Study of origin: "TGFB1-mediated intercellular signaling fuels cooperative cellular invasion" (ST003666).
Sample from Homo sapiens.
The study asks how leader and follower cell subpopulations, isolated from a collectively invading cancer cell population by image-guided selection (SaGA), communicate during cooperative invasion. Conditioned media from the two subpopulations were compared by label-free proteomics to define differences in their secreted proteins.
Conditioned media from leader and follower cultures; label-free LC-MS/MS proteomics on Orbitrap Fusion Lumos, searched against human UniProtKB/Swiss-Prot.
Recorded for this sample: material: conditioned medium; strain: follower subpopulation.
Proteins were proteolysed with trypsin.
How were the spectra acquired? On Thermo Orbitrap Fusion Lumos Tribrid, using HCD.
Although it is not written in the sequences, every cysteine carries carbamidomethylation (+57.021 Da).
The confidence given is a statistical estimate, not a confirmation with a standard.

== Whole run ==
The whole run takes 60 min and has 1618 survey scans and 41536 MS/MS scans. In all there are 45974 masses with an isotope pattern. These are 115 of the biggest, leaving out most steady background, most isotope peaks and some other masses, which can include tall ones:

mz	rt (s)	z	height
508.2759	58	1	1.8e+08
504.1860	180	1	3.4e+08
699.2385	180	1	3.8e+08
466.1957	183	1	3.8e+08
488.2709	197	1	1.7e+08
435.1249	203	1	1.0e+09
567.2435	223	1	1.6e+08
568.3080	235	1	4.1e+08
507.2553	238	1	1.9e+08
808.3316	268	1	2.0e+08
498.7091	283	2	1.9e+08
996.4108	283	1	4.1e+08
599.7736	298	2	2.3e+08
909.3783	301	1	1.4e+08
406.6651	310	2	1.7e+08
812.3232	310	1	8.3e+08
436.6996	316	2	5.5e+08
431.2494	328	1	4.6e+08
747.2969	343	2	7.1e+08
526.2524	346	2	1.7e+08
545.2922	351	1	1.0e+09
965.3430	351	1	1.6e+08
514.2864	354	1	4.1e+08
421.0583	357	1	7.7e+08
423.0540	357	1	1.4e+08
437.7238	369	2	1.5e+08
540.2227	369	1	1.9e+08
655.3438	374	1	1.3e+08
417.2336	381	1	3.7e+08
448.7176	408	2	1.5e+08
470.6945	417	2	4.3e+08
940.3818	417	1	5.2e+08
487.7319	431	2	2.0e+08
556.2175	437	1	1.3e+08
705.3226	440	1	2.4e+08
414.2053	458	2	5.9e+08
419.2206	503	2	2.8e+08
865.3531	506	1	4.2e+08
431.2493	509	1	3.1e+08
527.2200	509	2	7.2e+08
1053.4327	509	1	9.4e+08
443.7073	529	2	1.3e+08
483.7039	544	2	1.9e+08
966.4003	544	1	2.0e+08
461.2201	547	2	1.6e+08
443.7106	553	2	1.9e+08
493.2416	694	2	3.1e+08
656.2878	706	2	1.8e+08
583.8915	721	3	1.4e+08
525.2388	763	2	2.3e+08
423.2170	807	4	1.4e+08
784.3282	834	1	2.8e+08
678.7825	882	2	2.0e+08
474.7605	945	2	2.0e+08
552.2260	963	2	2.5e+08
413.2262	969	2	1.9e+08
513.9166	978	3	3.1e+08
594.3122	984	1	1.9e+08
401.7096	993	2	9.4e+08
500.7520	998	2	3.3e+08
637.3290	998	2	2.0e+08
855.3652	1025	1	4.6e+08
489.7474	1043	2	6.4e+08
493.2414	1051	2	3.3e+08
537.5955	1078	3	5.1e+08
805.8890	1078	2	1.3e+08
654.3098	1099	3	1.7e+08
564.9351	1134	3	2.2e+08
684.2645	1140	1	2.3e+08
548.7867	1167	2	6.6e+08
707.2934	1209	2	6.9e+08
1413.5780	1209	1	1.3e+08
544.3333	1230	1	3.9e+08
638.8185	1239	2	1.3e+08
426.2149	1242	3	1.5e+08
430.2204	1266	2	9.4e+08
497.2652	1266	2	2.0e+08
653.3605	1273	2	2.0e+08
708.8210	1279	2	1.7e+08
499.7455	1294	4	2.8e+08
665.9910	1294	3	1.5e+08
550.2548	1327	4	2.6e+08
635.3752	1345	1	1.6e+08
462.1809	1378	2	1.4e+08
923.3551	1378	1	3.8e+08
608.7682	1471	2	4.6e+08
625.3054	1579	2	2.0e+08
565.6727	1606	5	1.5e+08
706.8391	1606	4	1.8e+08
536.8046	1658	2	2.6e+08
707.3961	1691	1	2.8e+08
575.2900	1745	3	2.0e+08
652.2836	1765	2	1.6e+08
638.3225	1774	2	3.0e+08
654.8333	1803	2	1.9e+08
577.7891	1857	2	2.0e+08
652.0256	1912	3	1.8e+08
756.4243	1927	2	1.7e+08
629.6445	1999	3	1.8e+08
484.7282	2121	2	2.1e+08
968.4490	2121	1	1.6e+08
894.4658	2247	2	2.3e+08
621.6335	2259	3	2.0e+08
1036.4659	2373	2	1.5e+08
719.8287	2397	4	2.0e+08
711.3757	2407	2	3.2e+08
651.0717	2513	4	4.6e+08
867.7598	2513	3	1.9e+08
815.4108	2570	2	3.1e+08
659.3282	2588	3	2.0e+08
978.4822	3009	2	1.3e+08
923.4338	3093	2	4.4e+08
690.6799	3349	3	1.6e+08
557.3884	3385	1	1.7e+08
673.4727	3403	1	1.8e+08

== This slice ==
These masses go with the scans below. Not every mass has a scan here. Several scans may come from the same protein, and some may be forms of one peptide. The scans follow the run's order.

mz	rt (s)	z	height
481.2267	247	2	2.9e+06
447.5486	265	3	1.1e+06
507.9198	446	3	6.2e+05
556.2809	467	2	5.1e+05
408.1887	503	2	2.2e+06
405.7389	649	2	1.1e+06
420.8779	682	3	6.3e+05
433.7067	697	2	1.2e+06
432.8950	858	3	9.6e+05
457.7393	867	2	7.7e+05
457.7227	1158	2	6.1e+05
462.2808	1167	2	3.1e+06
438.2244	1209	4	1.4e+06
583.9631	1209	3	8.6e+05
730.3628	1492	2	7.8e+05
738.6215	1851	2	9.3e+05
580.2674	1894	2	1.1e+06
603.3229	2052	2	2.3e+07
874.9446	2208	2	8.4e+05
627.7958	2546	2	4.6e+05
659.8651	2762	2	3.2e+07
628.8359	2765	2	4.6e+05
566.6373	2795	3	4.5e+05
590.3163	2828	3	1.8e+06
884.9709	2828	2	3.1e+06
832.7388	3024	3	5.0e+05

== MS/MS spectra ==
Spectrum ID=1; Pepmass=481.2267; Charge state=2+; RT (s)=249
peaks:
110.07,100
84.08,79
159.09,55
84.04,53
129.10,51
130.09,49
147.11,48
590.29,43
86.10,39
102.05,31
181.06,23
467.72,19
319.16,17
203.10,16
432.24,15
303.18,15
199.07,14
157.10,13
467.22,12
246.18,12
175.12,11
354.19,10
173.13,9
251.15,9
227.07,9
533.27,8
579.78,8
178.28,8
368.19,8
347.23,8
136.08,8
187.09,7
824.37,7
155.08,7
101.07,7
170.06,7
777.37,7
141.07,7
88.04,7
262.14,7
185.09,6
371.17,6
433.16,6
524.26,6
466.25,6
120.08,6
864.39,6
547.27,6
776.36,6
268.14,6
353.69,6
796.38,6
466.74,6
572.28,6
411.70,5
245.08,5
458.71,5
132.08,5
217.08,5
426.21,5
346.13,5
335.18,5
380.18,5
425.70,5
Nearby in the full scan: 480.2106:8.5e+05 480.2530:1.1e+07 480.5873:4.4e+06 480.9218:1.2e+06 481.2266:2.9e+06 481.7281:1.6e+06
Suggested sequence: PSTEDLGDK
Reliability: secure
Peaks accounted for: 147.11: y1; 262.14: y2; 319.16: y3; 432.24: y4; 547.27: y5; 777.37: y7; 864.39: y8; 185.09: b2; 129.10: y1-H2O; 130.09: y1-NH3; 380.18: y7-H2O 2+; 157.10: a2; 346.13: internal-TED; 433.16: internal-STED; 84.04: Imm-E-H2O; 84.08: Imm-K-NH3; 86.10: Imm-L/I; 88.04: Imm-D; 102.05: Imm-E

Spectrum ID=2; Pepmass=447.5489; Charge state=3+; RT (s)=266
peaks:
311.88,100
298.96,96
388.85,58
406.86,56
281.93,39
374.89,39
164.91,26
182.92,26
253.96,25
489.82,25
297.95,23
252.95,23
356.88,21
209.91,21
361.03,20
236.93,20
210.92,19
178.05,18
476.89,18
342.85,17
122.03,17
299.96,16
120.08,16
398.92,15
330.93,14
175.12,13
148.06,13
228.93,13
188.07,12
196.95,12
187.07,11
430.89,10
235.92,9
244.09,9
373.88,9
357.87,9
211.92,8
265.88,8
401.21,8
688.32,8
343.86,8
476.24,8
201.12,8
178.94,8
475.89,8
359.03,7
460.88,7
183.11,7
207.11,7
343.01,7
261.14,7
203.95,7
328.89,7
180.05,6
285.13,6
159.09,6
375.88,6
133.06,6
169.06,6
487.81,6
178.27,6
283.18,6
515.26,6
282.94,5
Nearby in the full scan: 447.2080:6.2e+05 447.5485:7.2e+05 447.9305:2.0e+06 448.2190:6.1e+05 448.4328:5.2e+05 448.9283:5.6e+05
Suggested sequence: FHNEAQVNPER
Reliability: uncertain
Peaks accounted for: 175.12: y1; 401.21: y3; 515.26: y4; 285.13: b2; 120.08: Imm-F

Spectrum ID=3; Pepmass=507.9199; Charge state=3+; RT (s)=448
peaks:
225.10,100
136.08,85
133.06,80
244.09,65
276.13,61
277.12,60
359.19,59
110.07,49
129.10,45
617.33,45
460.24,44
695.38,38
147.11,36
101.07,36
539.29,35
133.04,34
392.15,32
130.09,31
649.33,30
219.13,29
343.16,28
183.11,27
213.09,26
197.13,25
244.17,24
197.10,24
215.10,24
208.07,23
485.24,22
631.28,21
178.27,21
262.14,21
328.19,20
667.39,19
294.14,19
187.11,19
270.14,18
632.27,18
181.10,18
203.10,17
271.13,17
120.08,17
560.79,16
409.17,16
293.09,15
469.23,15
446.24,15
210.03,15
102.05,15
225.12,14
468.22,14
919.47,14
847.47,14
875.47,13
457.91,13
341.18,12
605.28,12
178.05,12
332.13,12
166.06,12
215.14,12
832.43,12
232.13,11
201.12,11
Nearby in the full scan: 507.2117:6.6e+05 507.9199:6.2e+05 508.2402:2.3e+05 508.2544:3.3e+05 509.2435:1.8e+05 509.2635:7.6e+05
Suggested sequence: SHLGRPDGVPM[Oxidation]PDK
Reliability: favoured
Peaks accounted for: 147.11: y1; 262.14: y2; 359.19: y3; 649.33: y12 2+; 225.10: b2; 919.47: b9; 460.24: b9 2+; 129.10: y1-H2O; 130.09: y1-NH3; 341.18: y3-H2O; 343.16: y6-NH3 2+; 617.33: y12-CH4SO 2+; 197.10: a2; 110.07: Imm-H

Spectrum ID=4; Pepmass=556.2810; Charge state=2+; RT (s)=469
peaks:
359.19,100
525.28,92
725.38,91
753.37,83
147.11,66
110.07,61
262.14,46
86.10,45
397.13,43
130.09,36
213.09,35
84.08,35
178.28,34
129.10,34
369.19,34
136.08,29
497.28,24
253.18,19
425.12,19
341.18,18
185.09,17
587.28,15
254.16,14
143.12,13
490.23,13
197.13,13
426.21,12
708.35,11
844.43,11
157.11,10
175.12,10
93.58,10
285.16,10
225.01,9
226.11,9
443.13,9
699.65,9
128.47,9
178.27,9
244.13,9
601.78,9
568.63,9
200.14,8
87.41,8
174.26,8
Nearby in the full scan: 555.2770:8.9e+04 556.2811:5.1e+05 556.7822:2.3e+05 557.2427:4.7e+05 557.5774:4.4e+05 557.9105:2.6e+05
Suggested sequence: RPDGVPMPDK
Reliability: secure
Peaks accounted for: 147.11: y1; 262.14: y2; 359.19: y3; 490.23: y4; 587.28: y5; 254.16: b2; 369.19: b3; 426.21: b4; 525.28: b5; 753.37: b7; 129.10: y1-H2O; 130.09: y1-NH3; 244.13: y2-H2O; 341.18: y3-H2O; 497.28: a5; 725.38: a7; 185.09: internal-PD-CO; 197.13: internal-VP; 213.09: internal-PD; 84.08: Imm-K-NH3

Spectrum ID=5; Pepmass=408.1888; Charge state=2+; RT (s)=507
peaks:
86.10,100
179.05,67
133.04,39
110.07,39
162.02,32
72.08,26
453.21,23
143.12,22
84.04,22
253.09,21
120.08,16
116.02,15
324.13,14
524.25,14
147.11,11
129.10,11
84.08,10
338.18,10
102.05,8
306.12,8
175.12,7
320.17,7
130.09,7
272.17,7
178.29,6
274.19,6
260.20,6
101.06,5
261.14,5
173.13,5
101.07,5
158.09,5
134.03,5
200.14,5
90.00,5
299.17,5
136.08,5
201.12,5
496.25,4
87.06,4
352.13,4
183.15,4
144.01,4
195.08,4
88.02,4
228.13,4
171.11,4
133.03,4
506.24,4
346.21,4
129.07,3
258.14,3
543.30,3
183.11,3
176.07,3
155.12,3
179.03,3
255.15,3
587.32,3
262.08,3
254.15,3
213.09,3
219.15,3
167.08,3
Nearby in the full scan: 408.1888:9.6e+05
Suggested sequence: SLHDALC
Reliability: uncertain
Close rivals: SIHDALC, uncertain
Mass alone cannot separate the I and L versions.
Peaks accounted for (best match): 179.05: y1; 201.12: b2; 338.18: b3; 453.21: b4; 524.25: b5; 183.11: b2-H2O; 320.17: b3-H2O; 173.13: a2; 496.25: a5; 324.13: internal-HDA; 86.10: Imm-L/I; 110.07: Imm-H; 133.04: Imm-C(cam)

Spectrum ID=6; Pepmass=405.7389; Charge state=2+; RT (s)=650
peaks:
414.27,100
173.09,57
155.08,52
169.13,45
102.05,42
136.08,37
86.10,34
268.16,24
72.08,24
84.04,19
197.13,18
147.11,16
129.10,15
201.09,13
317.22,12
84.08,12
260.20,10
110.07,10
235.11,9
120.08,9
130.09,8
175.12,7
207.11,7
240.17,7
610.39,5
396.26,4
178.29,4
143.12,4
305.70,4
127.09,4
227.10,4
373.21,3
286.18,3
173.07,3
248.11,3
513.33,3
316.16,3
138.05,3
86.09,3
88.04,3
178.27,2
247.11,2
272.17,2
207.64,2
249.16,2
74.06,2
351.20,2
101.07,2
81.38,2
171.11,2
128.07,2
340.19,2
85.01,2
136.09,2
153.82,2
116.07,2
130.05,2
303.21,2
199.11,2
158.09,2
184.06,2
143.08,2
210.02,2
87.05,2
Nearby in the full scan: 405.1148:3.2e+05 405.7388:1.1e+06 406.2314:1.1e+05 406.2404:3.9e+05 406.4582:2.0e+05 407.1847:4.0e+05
Suggested sequence: AEPVPGIK
Reliability: secure
Peaks accounted for: 147.11: y1; 260.20: y2; 317.22: y3; 414.27: y4; 207.64: y4 2+; 513.33: y5; 610.39: y6; 305.70: y6 2+; 201.09: b2; 129.10: y1-H2O; 130.09: y1-NH3; 396.26: y4-H2O; 173.09: a2; 127.09: internal-PG-CO; 143.12: internal-GI-CO; 155.08: internal-PG; 169.13: internal-PV-CO; 171.11: internal-GI; 197.13: internal-PV; 199.11: internal-EP-CO; 227.10: internal-EP; 268.16: internal-PGI; 351.20: internal-PVPG; 72.08: Imm-V; 84.04: Imm-E-H2O; 84.08: Imm-K-NH3; 86.10: Imm-L/I; 102.05: Imm-E

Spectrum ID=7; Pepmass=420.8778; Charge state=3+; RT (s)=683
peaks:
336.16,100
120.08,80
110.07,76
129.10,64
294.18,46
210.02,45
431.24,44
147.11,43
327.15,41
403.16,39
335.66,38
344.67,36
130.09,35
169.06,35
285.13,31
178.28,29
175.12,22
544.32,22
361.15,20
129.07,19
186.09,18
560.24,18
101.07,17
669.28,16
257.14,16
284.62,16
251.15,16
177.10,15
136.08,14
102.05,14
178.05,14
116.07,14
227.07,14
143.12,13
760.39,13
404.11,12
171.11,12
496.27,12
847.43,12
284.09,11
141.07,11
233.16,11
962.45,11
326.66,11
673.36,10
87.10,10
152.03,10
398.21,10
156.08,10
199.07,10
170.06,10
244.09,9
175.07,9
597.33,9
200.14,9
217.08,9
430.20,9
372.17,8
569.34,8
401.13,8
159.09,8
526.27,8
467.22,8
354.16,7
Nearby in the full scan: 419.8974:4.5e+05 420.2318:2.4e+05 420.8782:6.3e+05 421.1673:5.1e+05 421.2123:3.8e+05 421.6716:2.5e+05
Suggested sequence: IGQDSSEIHFK
Reliability: secure
Peaks accounted for: 147.11: y1; 294.18: y2; 431.24: y3; 544.32: y4; 673.36: y5; 760.39: y6; 847.43: y7; 962.45: y8; 171.11: b2; 129.10: y1-H2O; 130.09: y1-NH3; 143.12: a2; 398.21: internal-IHF; 467.22: internal-SEIH; 101.07: Imm-Q; 102.05: Imm-E; 110.07: Imm-H; 120.08: Imm-F

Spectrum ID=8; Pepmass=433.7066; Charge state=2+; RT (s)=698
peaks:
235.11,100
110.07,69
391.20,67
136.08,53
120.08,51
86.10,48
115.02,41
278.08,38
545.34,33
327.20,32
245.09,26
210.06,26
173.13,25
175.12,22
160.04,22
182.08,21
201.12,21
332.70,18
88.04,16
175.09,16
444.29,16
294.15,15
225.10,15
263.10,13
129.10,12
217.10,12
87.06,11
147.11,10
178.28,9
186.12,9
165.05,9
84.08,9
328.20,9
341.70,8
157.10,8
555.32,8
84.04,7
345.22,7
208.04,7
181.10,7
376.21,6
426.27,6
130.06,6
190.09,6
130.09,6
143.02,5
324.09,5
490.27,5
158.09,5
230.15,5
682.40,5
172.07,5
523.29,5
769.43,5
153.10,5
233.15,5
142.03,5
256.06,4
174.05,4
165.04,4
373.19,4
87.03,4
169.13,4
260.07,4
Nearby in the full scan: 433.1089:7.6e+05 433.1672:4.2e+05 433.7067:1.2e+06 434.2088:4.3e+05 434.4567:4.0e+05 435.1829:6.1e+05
Suggested sequence: DFNVPM[Oxidation]K
Reliability: secure
Peaks accounted for: 147.11: y1; 294.15: y2; 391.20: y3; 490.27: y4; 263.10: b2; 129.10: y1-H2O; 130.09: y1-NH3; 230.15: y2-CH4SO; 327.20: y3-CH4SO; 373.19: y3-H2O; 426.27: y4-CH4SO; 245.09: b2-H2O; 88.04: a1; 235.11: a2; 84.08: Imm-K-NH3; 87.06: Imm-N; 120.08: Imm-F

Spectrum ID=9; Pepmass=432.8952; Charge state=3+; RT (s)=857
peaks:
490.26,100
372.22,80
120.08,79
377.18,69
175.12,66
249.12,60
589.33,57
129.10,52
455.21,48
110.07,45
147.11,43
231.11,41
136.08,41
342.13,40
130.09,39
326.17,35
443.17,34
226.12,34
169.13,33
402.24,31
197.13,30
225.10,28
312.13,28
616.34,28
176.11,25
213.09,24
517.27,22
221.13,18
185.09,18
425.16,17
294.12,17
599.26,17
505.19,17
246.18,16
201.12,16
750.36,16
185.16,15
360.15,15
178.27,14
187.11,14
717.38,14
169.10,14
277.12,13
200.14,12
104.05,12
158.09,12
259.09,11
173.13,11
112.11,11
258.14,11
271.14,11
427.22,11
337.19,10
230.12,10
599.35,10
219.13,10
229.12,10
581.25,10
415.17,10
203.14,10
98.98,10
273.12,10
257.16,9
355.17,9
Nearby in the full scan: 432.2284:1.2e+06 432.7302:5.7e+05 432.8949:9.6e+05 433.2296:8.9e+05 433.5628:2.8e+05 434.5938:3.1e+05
Suggested sequence: HSSMVGVNLPQK
Reliability: secure
Peaks accounted for: 147.11: y1; 372.22: y3; 599.35: y5; 225.10: b2; 312.13: b3; 443.17: b4; 599.26: b6; 129.10: y1-H2O; 130.09: y1-NH3; 257.16: y2-H2O; 258.14: y2-NH3; 294.12: b3-H2O; 425.16: b4-H2O; 581.25: b6-H2O; 415.17: a4; 427.22: prec-NH3 3+; 271.14: internal-GVN; 104.05: Imm-M; 110.07: Imm-H

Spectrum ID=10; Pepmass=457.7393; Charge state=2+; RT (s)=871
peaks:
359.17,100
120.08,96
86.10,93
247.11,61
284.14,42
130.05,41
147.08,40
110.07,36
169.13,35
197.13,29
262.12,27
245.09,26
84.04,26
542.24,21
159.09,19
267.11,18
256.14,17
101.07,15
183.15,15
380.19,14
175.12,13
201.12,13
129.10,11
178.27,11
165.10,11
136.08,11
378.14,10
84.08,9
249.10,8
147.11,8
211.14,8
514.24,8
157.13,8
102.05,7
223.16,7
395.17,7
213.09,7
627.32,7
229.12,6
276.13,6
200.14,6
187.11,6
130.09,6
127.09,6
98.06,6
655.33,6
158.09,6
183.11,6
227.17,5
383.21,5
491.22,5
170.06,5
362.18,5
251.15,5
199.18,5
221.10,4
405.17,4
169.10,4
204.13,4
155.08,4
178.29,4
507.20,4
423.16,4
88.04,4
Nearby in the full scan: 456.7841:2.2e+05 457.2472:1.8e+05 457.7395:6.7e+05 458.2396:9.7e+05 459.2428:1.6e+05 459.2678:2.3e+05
Suggested sequence: FQEHIIQ
Reliability: outside chance
Peaks accounted for: 147.08: y1; 276.13: b2; 405.17: b3; 542.24: b4; 655.33: b5; 130.05: y1-NH3; 514.24: a4; 627.32: a5; 362.18: internal-EHI-H2O; 380.19: internal-EHI; 395.17: internal-QEH; 84.04: Imm-E-H2O; 86.10: Imm-L/I; 101.07: Imm-Q; 102.05: Imm-E; 110.07: Imm-H; 120.08: Imm-F

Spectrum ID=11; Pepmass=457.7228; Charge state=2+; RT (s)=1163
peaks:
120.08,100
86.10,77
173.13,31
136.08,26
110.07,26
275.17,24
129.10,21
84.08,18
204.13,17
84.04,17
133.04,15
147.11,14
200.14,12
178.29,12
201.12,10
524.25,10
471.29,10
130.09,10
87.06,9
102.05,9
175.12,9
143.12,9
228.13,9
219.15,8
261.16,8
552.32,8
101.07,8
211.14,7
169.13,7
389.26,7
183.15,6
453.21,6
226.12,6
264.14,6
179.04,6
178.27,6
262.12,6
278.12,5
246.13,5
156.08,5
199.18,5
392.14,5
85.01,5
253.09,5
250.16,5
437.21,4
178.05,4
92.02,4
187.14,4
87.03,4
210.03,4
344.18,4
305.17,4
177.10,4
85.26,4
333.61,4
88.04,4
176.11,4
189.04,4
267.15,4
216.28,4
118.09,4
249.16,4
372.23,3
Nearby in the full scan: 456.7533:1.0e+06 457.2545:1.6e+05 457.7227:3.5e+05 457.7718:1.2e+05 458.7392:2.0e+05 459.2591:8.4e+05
Suggested sequence: SLHDALCV
Reliability: outside chance
Close rivals: SIHDALCV, outside chance
Mass alone cannot separate the I and L versions.
Peaks accounted for (best match): 118.09: y1; 278.12: y2; 201.12: b2; 453.21: b4; 524.25: b5; 173.13: a2; 437.21: internal-LHDA; 86.10: Imm-L/I; 88.04: Imm-D; 110.07: Imm-H; 133.04: Imm-C(cam)

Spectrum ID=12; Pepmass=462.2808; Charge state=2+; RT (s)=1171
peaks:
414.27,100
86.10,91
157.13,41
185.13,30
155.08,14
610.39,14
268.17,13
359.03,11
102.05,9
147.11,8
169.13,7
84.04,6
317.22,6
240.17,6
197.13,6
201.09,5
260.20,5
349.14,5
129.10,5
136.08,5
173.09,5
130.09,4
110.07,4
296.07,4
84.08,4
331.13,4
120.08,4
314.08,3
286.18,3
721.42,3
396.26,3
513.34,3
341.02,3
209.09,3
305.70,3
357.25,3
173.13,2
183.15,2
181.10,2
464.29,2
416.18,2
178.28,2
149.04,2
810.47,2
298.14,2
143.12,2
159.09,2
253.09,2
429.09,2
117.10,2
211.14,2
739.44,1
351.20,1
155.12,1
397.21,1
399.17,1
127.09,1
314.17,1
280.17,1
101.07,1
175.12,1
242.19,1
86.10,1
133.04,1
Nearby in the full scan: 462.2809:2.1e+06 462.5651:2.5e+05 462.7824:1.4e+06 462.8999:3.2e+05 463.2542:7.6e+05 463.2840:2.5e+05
Compared with scan 6, this peptide measures about 113.08 Da heavier. Recurring here: scan 6's y1, y2, y3, y4, y5, y6 and y6 2+. Shifted by that mass: that scan's b2 to 314.17 (b3 here).
Suggested sequence: LAEPVPGIK
Reliability: secure
Peaks accounted for: 147.11: y1; 260.20: y2; 317.22: y3; 414.27: y4; 513.34: y5; 610.39: y6; 305.70: y6 2+; 739.44: y7; 810.47: y8; 185.13: b2; 314.17: b3; 129.10: y1-H2O; 130.09: y1-NH3; 242.19: y2-H2O; 396.26: y4-H2O; 721.42: y7-H2O; 157.13: a2; 286.18: a3; 127.09: internal-PG-CO; 155.08: internal-PG; 169.13: internal-PV-CO; 173.09: internal-AE-CO; 197.13: internal-PV; 201.09: internal-AE; 268.17: internal-PGI; 298.14: internal-AEP; 351.20: internal-PVPG; 397.21: internal-AEPV; 464.29: internal-PVPGI; 84.04: Imm-E-H2O; 84.08: Imm-K-NH3; 86.10: Imm-L/I; 102.05: Imm-E

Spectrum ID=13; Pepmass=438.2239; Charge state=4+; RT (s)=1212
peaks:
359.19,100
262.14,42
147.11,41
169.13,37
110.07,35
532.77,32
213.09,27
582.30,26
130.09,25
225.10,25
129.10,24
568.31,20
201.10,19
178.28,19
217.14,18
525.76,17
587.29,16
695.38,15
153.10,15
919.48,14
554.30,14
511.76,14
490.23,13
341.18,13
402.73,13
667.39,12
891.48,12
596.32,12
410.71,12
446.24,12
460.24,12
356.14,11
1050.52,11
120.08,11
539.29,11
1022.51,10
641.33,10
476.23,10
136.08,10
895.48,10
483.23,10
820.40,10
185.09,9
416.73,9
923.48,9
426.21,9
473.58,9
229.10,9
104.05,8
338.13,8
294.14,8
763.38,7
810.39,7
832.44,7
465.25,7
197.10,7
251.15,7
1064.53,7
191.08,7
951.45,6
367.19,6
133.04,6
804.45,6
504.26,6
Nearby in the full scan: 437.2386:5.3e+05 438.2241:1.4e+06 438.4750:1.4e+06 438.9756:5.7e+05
Compared with scan 4, this peptide measures about 638.32 Da heavier. The peaks in common include that scan's y1, y2, y3, y4 and y5. Shifted by that mass: that scan's b4 to 1064.53 (b10 here).
Suggested sequence: LMSHLGRPDGVPMPDK
Reliability: secure
Peaks accounted for: 147.11: y1; 262.14: y2; 359.19: y3; 490.23: y4; 587.29: y5; 294.14: y5 2+; 641.33: y12 2+; 473.58: y13 3+; 582.30: b5; 504.26: b9 2+; 1064.53: b10; 532.77: b10 2+; 129.10: y1-H2O; 130.09: y1-NH3; 341.18: y3-H2O; 810.39: y15-NH3 2+; 217.14: a2; 185.09: internal-PD-CO; 197.10: internal-SH-CO; 201.10: internal-PM-CO; 213.09: internal-PD; 225.10: internal-SH; 229.10: internal-PM; 251.15: internal-HL; 338.13: internal-MSH-H2O; 356.14: internal-MSH; 426.21: internal-GRPD; 104.05: Imm-M; 110.07: Imm-H

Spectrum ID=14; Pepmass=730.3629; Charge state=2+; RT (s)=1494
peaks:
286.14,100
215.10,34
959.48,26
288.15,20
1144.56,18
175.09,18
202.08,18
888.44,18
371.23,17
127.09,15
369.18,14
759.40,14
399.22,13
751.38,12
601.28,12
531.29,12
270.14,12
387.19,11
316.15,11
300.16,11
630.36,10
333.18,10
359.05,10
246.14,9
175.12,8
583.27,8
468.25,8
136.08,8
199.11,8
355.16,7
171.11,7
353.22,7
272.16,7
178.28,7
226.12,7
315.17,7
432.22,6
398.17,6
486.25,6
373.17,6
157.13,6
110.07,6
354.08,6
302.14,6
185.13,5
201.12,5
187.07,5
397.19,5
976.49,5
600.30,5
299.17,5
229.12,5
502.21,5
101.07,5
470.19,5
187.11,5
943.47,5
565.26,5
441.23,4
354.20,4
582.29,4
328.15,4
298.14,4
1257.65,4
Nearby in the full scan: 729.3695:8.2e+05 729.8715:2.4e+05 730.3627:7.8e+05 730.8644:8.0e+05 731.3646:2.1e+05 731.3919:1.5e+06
Suggested sequence: AMLGQAEEVVQER
Reliability: secure
Peaks accounted for: 175.12: y1; 432.22: y3; 531.29: y4; 630.36: y5; 759.40: y6; 888.44: y7; 959.48: y8; 1144.56: y10; 175.09: a2; 101.07: Imm-Q

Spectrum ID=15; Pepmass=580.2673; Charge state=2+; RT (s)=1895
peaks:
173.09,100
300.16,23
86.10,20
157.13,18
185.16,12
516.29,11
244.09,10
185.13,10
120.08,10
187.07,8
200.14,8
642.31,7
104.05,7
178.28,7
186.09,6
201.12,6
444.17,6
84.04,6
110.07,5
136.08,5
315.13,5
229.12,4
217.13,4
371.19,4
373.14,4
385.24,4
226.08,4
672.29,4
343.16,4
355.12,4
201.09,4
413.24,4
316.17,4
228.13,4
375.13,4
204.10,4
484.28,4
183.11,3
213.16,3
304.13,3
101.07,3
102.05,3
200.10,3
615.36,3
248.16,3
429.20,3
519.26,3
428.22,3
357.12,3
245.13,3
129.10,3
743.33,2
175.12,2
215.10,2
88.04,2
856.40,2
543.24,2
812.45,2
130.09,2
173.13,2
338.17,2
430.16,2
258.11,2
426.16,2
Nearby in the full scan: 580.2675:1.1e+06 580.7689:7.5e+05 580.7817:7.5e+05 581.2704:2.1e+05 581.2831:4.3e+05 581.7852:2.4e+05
Suggested sequence: ALDIAENEMPG
Reliability: secure
Peaks accounted for: 173.09: y2; 304.13: y3; 185.13: b2; 300.16: b3; 413.24: b4; 484.28: b5; 856.40: b8; 157.13: a2; 385.24: a4; 201.09: internal-AE; 201.12: internal-LD-CO; 226.08: internal-EN-H2O; 229.12: internal-LD; 244.09: internal-EN; 315.13: internal-AEN; 355.12: internal-ENE-H2O; 357.12: internal-NEM-H2O; 373.14: internal-ENE; 375.13: internal-NEM; 428.22: internal-IAEN; 429.20: internal-DIAE; 444.17: internal-AENE; 84.04: Imm-E-H2O; 86.10: Imm-L/I; 88.04: Imm-D; 102.05: Imm-E; 104.05: Imm-M

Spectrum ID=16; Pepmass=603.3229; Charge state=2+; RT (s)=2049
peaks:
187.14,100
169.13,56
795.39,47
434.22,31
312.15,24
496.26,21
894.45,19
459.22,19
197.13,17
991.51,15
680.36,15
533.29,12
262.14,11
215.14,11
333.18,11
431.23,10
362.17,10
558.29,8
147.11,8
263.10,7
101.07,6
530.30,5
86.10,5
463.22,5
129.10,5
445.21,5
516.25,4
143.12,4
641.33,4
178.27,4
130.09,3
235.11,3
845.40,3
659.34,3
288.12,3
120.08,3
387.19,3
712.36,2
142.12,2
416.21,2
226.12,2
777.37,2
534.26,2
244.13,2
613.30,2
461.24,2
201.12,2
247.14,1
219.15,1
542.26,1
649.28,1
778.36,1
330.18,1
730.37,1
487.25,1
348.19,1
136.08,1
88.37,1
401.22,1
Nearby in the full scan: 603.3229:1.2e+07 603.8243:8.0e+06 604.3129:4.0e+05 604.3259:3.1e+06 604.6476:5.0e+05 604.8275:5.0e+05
Suggested sequence: TLPVDFVTADK
Reliability: secure
Peaks accounted for: 147.11: y1; 262.14: y2; 333.18: y3; 434.22: y4; 533.29: y5; 680.36: y6; 795.39: y7; 894.45: y8; 991.51: y9; 496.26: y9 2+; 215.14: b2; 129.10: y1-H2O; 130.09: y1-NH3; 244.13: y2-H2O; 416.21: y4-H2O; 777.37: y7-H2O; 778.36: y7-NH3; 487.25: y9-H2O 2+; 197.13: b2-H2O; 187.14: a2; 201.12: internal-VT; 219.15: internal-FV-CO; 235.11: internal-DF-CO; 247.14: internal-FV; 263.10: internal-DF; 288.12: internal-TAD; 312.15: internal-PVD; 330.18: internal-FVT-H2O; 348.19: internal-FVT; 362.17: internal-VDF; 387.19: internal-VTAD; 459.22: internal-PVDF; 461.24: internal-VDFV; 463.22: internal-DFVT; 558.29: internal-PVDFV; 659.34: internal-PVDFVT; 86.10: Imm-L/I; 120.08: Imm-F

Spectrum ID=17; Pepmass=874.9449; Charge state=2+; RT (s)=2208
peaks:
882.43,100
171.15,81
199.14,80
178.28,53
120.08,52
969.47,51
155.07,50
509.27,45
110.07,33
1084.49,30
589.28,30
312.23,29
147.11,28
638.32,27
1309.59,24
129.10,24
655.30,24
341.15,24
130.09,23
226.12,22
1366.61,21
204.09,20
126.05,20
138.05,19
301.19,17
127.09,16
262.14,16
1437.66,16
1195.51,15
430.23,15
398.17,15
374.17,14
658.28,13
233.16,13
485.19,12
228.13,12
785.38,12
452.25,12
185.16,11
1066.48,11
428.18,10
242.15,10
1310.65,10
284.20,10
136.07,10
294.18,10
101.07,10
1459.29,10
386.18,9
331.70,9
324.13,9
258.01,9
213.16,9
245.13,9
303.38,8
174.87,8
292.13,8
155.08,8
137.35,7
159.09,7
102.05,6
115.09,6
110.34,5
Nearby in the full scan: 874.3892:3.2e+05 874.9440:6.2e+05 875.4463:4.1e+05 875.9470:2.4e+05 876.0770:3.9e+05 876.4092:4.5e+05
Suggested sequence: VVIAGPQDSPFEGGTFK
Reliability: secure
Peaks accounted for: 147.11: y1; 294.18: y2; 452.25: y4; 509.27: y5; 638.32: y6; 785.38: y7; 882.43: y8; 969.47: y9; 1084.49: y10; 1309.59: y12; 655.30: y12 2+; 1366.61: y13; 1437.66: y14; 199.14: b2; 312.23: b3; 129.10: y1-H2O; 130.09: y1-NH3; 1066.48: y10-H2O; 1195.51: y11-NH3; 171.15: a2; 127.09: internal-GP-CO; 155.08: internal-GP; 185.16: internal-VI-CO; 213.16: internal-VI; 226.12: internal-PQ; 242.15: internal-IAG; 245.13: internal-PF; 284.20: internal-VIA; 341.15: internal-PQD; 374.17: internal-PFE; 398.17: internal-GPQD; 101.07: Imm-Q; 102.05: Imm-E; 120.08: Imm-F

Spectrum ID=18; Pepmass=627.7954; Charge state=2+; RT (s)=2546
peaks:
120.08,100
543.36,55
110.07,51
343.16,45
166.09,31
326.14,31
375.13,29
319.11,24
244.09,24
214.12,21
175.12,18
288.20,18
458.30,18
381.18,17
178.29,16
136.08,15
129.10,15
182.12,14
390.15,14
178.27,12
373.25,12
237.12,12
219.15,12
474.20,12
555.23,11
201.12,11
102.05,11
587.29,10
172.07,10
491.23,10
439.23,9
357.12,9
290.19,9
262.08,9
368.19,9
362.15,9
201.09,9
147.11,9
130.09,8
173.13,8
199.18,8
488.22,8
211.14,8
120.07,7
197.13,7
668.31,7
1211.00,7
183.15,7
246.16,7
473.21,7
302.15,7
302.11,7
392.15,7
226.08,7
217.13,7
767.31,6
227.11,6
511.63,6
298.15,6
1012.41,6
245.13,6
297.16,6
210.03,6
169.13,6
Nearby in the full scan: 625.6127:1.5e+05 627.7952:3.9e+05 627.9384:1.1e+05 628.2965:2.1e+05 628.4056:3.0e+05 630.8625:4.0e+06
Suggested sequence: VNEMIIGGGM[Oxidation]AF
Reliability: secure
Peaks accounted for: 166.09: y1; 237.12: y2; 668.31: y7; 214.12: b2; 343.16: b3; 474.20: b4; 587.29: b5; 491.23: y6-CH4SO; 172.07: internal-GGG; 262.08: internal-GGM[Oxidation]; 319.11: internal-GGGM[Oxidation]; 357.12: internal-NEM-H2O; 375.13: internal-NEM; 488.22: internal-NEMI; 102.05: Imm-E; 120.08: Imm-F

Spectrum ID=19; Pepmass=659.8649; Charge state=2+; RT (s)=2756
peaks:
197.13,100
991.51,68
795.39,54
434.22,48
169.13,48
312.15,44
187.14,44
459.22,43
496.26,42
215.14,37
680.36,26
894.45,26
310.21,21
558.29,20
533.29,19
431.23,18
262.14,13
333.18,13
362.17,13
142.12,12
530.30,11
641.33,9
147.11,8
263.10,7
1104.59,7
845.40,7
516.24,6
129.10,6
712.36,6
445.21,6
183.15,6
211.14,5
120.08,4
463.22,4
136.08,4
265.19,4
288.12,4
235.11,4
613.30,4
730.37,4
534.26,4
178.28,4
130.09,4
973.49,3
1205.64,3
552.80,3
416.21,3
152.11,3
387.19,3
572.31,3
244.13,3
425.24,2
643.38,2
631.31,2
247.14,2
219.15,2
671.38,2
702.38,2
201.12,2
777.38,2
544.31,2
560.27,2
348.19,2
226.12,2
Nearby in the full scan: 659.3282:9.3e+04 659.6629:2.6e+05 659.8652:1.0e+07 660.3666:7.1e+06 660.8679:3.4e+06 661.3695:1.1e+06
Relative to scan 16, the neutral mass is about 113.08 Da heavier. Recurring here: scan 16's y3, y4, y5, y6, y7, y8, y9 and y9 2+.
Suggested sequence: ITLPVDFVTADK
Reliability: secure
Peaks accounted for: 147.11: y1; 262.14: y2; 333.18: y3; 434.22: y4; 533.29: y5; 680.36: y6; 795.39: y7; 894.45: y8; 991.51: y9; 496.26: y9 2+; 1104.59: y10; 552.80: y10 2+; 1205.64: y11; 215.14: b2; 129.10: y1-H2O; 130.09: y1-NH3; 244.13: y2-H2O; 416.21: y4-H2O; 777.38: y7-H2O; 973.49: y9-H2O; 197.13: b2-H2O; 310.21: b3-H2O; 187.14: a2; 183.15: internal-LP-CO; 201.12: internal-VT; 211.14: internal-LP; 219.15: internal-FV-CO; 235.11: internal-DF-CO; 247.14: internal-FV; 263.10: internal-DF; 288.12: internal-TAD; 312.15: internal-PVD; 348.19: internal-FVT; 362.17: internal-VDF; 387.19: internal-VTAD; 425.24: internal-LPVD; 459.22: internal-PVDF; 463.22: internal-DFVT; 558.29: internal-PVDFV; 120.08: Imm-F

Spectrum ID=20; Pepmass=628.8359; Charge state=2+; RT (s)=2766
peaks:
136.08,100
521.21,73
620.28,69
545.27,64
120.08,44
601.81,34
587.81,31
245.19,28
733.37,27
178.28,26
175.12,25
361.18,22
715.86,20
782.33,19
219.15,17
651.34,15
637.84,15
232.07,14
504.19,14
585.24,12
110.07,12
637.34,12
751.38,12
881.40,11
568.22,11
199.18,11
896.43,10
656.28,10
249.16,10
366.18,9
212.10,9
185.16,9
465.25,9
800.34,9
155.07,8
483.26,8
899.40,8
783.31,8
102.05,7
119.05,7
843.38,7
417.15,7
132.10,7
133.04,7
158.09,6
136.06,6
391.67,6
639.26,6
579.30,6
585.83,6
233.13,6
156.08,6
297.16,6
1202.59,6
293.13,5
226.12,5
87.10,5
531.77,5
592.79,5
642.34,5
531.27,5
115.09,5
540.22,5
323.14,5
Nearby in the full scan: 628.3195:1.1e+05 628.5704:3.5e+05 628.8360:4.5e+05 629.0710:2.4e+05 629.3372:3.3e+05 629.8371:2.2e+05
Suggested sequence: ACANPAAGSVILL
Reliability: probable
Peaks accounted for: 132.10: y1; 245.19: y2; 232.07: b2; 417.15: b4; 585.24: b6; 656.28: b7; 800.34: b9; 899.40: b10; 568.22: b6-NH3; 639.26: b7-NH3; 782.33: b9-H2O; 783.31: b9-NH3; 881.40: b10-H2O; 133.04: Imm-C(cam)

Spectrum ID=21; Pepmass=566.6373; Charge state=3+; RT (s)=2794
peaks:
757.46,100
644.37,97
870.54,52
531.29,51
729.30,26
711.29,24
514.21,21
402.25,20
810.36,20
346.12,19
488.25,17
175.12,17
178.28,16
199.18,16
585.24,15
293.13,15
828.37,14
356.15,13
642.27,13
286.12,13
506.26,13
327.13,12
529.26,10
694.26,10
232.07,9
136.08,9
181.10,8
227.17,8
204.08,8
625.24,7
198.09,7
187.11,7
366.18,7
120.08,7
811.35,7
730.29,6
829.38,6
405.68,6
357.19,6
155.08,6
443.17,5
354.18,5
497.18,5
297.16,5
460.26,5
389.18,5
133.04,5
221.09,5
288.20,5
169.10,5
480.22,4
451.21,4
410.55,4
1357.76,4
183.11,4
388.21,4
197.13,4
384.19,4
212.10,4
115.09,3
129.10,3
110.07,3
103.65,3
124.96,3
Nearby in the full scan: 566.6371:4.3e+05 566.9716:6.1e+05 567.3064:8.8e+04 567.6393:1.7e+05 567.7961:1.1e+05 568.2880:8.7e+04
Suggested sequence: CANPAAGSVILLENLR
Reliability: secure
Peaks accounted for: 175.12: y1; 288.20: y2; 402.25: y3; 531.29: y4; 644.37: y5; 757.46: y6; 870.54: y7; 232.07: b2; 346.12: b3; 443.17: b4; 514.21: b5; 585.24: b6; 642.27: b7; 729.30: b8; 828.37: b9; 497.18: b5-NH3; 625.24: b7-NH3; 711.29: b8-H2O; 810.36: b9-H2O; 811.35: b9-NH3; 133.04: a1; 204.08: a2; 169.10: internal-PA; 187.11: internal-SV; 199.18: internal-IL-CO; 212.10: internal-NP; 227.17: internal-IL; 297.16: internal-PAAG; 354.18: internal-ANPA

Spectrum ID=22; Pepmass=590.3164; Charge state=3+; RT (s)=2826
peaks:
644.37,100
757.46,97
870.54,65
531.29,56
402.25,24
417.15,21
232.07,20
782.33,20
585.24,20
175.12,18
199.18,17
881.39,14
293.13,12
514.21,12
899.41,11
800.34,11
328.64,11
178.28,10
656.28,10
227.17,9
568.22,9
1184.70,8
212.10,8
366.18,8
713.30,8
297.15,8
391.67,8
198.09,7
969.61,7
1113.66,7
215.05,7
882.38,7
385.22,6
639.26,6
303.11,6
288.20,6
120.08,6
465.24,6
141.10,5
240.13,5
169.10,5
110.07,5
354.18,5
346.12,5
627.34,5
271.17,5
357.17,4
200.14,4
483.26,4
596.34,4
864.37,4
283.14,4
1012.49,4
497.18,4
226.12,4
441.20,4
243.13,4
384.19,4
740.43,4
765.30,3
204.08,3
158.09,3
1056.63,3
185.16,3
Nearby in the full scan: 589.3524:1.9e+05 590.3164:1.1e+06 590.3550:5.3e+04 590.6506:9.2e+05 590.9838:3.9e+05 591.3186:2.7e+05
Against scan 21, the neutral mass is about 71.04 Da heavier. Recurring here: that scan's y1, y2, y3, y4, y5, y6 and y7. Moved by the same mass: scan 21's b2 to 303.11 (b3 here), b3 to 417.15 (b4 here), b4 to 514.21 (b5 here), b5 to 585.24 (b6 here), b6 to 656.28 (b7 here).
Suggested sequence: ACANPAAGSVILLENLR
Reliability: secure
Peaks accounted for: 175.12: y1; 288.20: y2; 402.25: y3; 531.29: y4; 644.37: y5; 757.46: y6; 870.54: y7; 969.61: y8; 1113.66: y10; 1184.70: y11; 232.07: b2; 303.11: b3; 417.15: b4; 514.21: b5; 585.24: b6; 656.28: b7; 713.30: b8; 800.34: b9; 899.41: b10; 1012.49: b11; 158.09: y1-NH3; 271.17: y2-NH3; 385.22: y3-NH3; 627.34: y5-NH3; 740.43: y6-NH3; 497.18: b5-NH3; 568.22: b6-NH3; 639.26: b7-NH3; 782.33: b9-H2O; 881.39: b10-H2O; 882.38: b10-NH3; 204.08: a2; 141.10: internal-PA-CO; 169.10: internal-PA; 199.18: internal-IL-CO; 212.10: internal-NP; 227.17: internal-IL; 240.13: internal-PAA; 243.13: internal-LE; 283.14: internal-ANP; 297.15: internal-PAAG; 346.12: internal-CAN; 354.18: internal-ANPA; 384.19: internal-PAAGS; 483.26: internal-PAAGSV

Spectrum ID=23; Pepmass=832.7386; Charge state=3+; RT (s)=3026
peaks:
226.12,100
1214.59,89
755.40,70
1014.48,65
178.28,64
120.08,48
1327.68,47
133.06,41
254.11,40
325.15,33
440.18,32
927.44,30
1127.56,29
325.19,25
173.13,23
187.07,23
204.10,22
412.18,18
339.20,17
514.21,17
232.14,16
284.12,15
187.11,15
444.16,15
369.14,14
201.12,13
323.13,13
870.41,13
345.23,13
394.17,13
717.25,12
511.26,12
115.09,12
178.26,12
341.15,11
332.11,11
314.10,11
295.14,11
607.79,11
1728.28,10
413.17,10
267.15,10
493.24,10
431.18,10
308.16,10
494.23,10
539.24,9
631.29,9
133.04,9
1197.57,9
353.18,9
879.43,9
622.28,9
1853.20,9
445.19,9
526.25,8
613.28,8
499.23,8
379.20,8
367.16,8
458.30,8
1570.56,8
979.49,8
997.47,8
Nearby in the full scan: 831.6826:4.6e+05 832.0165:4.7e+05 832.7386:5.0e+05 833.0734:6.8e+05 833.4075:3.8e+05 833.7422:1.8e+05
Suggested sequence: D[Dehydrated]GVADVSIEDSVISLSGDHCIIGR
Reliability: probable
Peaks accounted for: 232.14: y2; 345.23: y3; 458.30: y4; 755.40: y6; 870.41: y7; 927.44: y8; 1014.48: y9; 1127.56: y10; 1214.59: y11; 607.79: y11 2+; 1327.68: y12; 879.43: y16 2+; 979.49: y18 2+; 254.11: b3; 325.15: b4; 440.18: b5; 539.24: b6; 499.23: y9-NH3 2+; 1197.57: y11-NH3; 226.12: a3; 412.18: a5; 173.13: internal-SI-CO; 187.07: internal-AD; 187.11: internal-VS; 201.12: internal-SI; 314.10: internal-EDS-H2O; 332.11: internal-EDS; 431.18: internal-EDSV; 445.19: internal-SIED; 133.04: Imm-C(cam)

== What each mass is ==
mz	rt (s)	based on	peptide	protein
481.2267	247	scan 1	PSTEDLGDK	SUMO1
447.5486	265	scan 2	FHNEAQVNPER (only a guess)	TCP1, if the peptide is right
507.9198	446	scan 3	SHLGRPDGVPM[Oxidation]PDK (uncertain)	PGK1 (or a close relative), if the peptide is right
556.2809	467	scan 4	RPDGVPMPDK	PGK1 (or a close relative)
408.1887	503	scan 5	SLHDALC (I or L uncertain)	TCP1 (or a close relative)
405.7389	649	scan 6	AEPVPGIK	UBE2N (or a close relative)
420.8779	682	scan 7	IGQDSSEIHFK	SUMO1 (or a close relative)
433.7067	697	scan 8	DFNVPM[Oxidation]K	PGK1 (or a close relative)
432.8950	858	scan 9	HSSMVGVNLPQK	PGK1
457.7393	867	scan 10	FQEHIIQ (only a guess)	CHORDC1, if the peptide is right
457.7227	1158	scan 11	SLHDALCV (only a guess)	TCP1 (or a close relative), if the peptide is right
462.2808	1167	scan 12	LAEPVPGIK	UBE2N (or a close relative)
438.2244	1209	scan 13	LMSHLGRPDGVPMPDK	PGK1 (or a close relative)
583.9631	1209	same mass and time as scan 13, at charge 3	LMSHLGRPDGVPMPDK	PGK1 (or a close relative)
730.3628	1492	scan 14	AMLGQAEEVVQER	TCP1
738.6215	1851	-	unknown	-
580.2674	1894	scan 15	ALDIAENEMPG	AHCY
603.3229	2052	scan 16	TLPVDFVTADK	PGK1
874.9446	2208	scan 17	VVIAGPQDSPFEGGTFK	UBE2N
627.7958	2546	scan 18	VNEMIIGGGM[Oxidation]AF	PGK1
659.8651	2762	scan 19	ITLPVDFVTADK	PGK1
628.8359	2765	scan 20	ACANPAAGSVILL	PGK1
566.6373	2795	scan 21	CANPAAGSVILLENLR	PGK1
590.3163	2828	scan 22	ACANPAAGSVILLENLR	PGK1
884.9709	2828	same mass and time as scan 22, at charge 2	ACANPAAGSVILLENLR	PGK1
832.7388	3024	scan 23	D[Dehydrated]GVADVSIEDSVISLSGDHCIIGR	SOD1

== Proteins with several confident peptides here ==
- Scans 1 and 7: 2 peptides of Small ubiquitin-related modifier 1 (SUMO1, P63165). These scans cover residues 8-16 and 27-37 of its 101 residues. 1 of the peptides could also come from a close relative.
- Scans 4, 8, 9, 13, 16, 18, 19, 20, 21 and 22: 10 peptides of Phosphoglycerate kinase 1 (PGK1, P00558). These scans cover residues 24-30, 60-75, 107-123, 173-184, 231-242 and 280-291 of its 417 residues. 3 of the peptides could also come from a close relative. Scan 3 may belong here too.
- Scans 5 and 14: 2 peptides of T-complex protein 1 subunit alpha (TCP1, P17987). These scans cover residues 343-355 and 391-397 of its 556 residues. 1 of the peptides could also come from a close relative. Scans 2 and 11 may belong here too.
- Scans 6, 12 and 17: 3 peptides of Ubiquitin-conjugating enzyme E2 N (UBE2N, P61088). These scans cover residues 16-24 and 37-53 of its 152 residues. 2 of the peptides could also come from a close relative.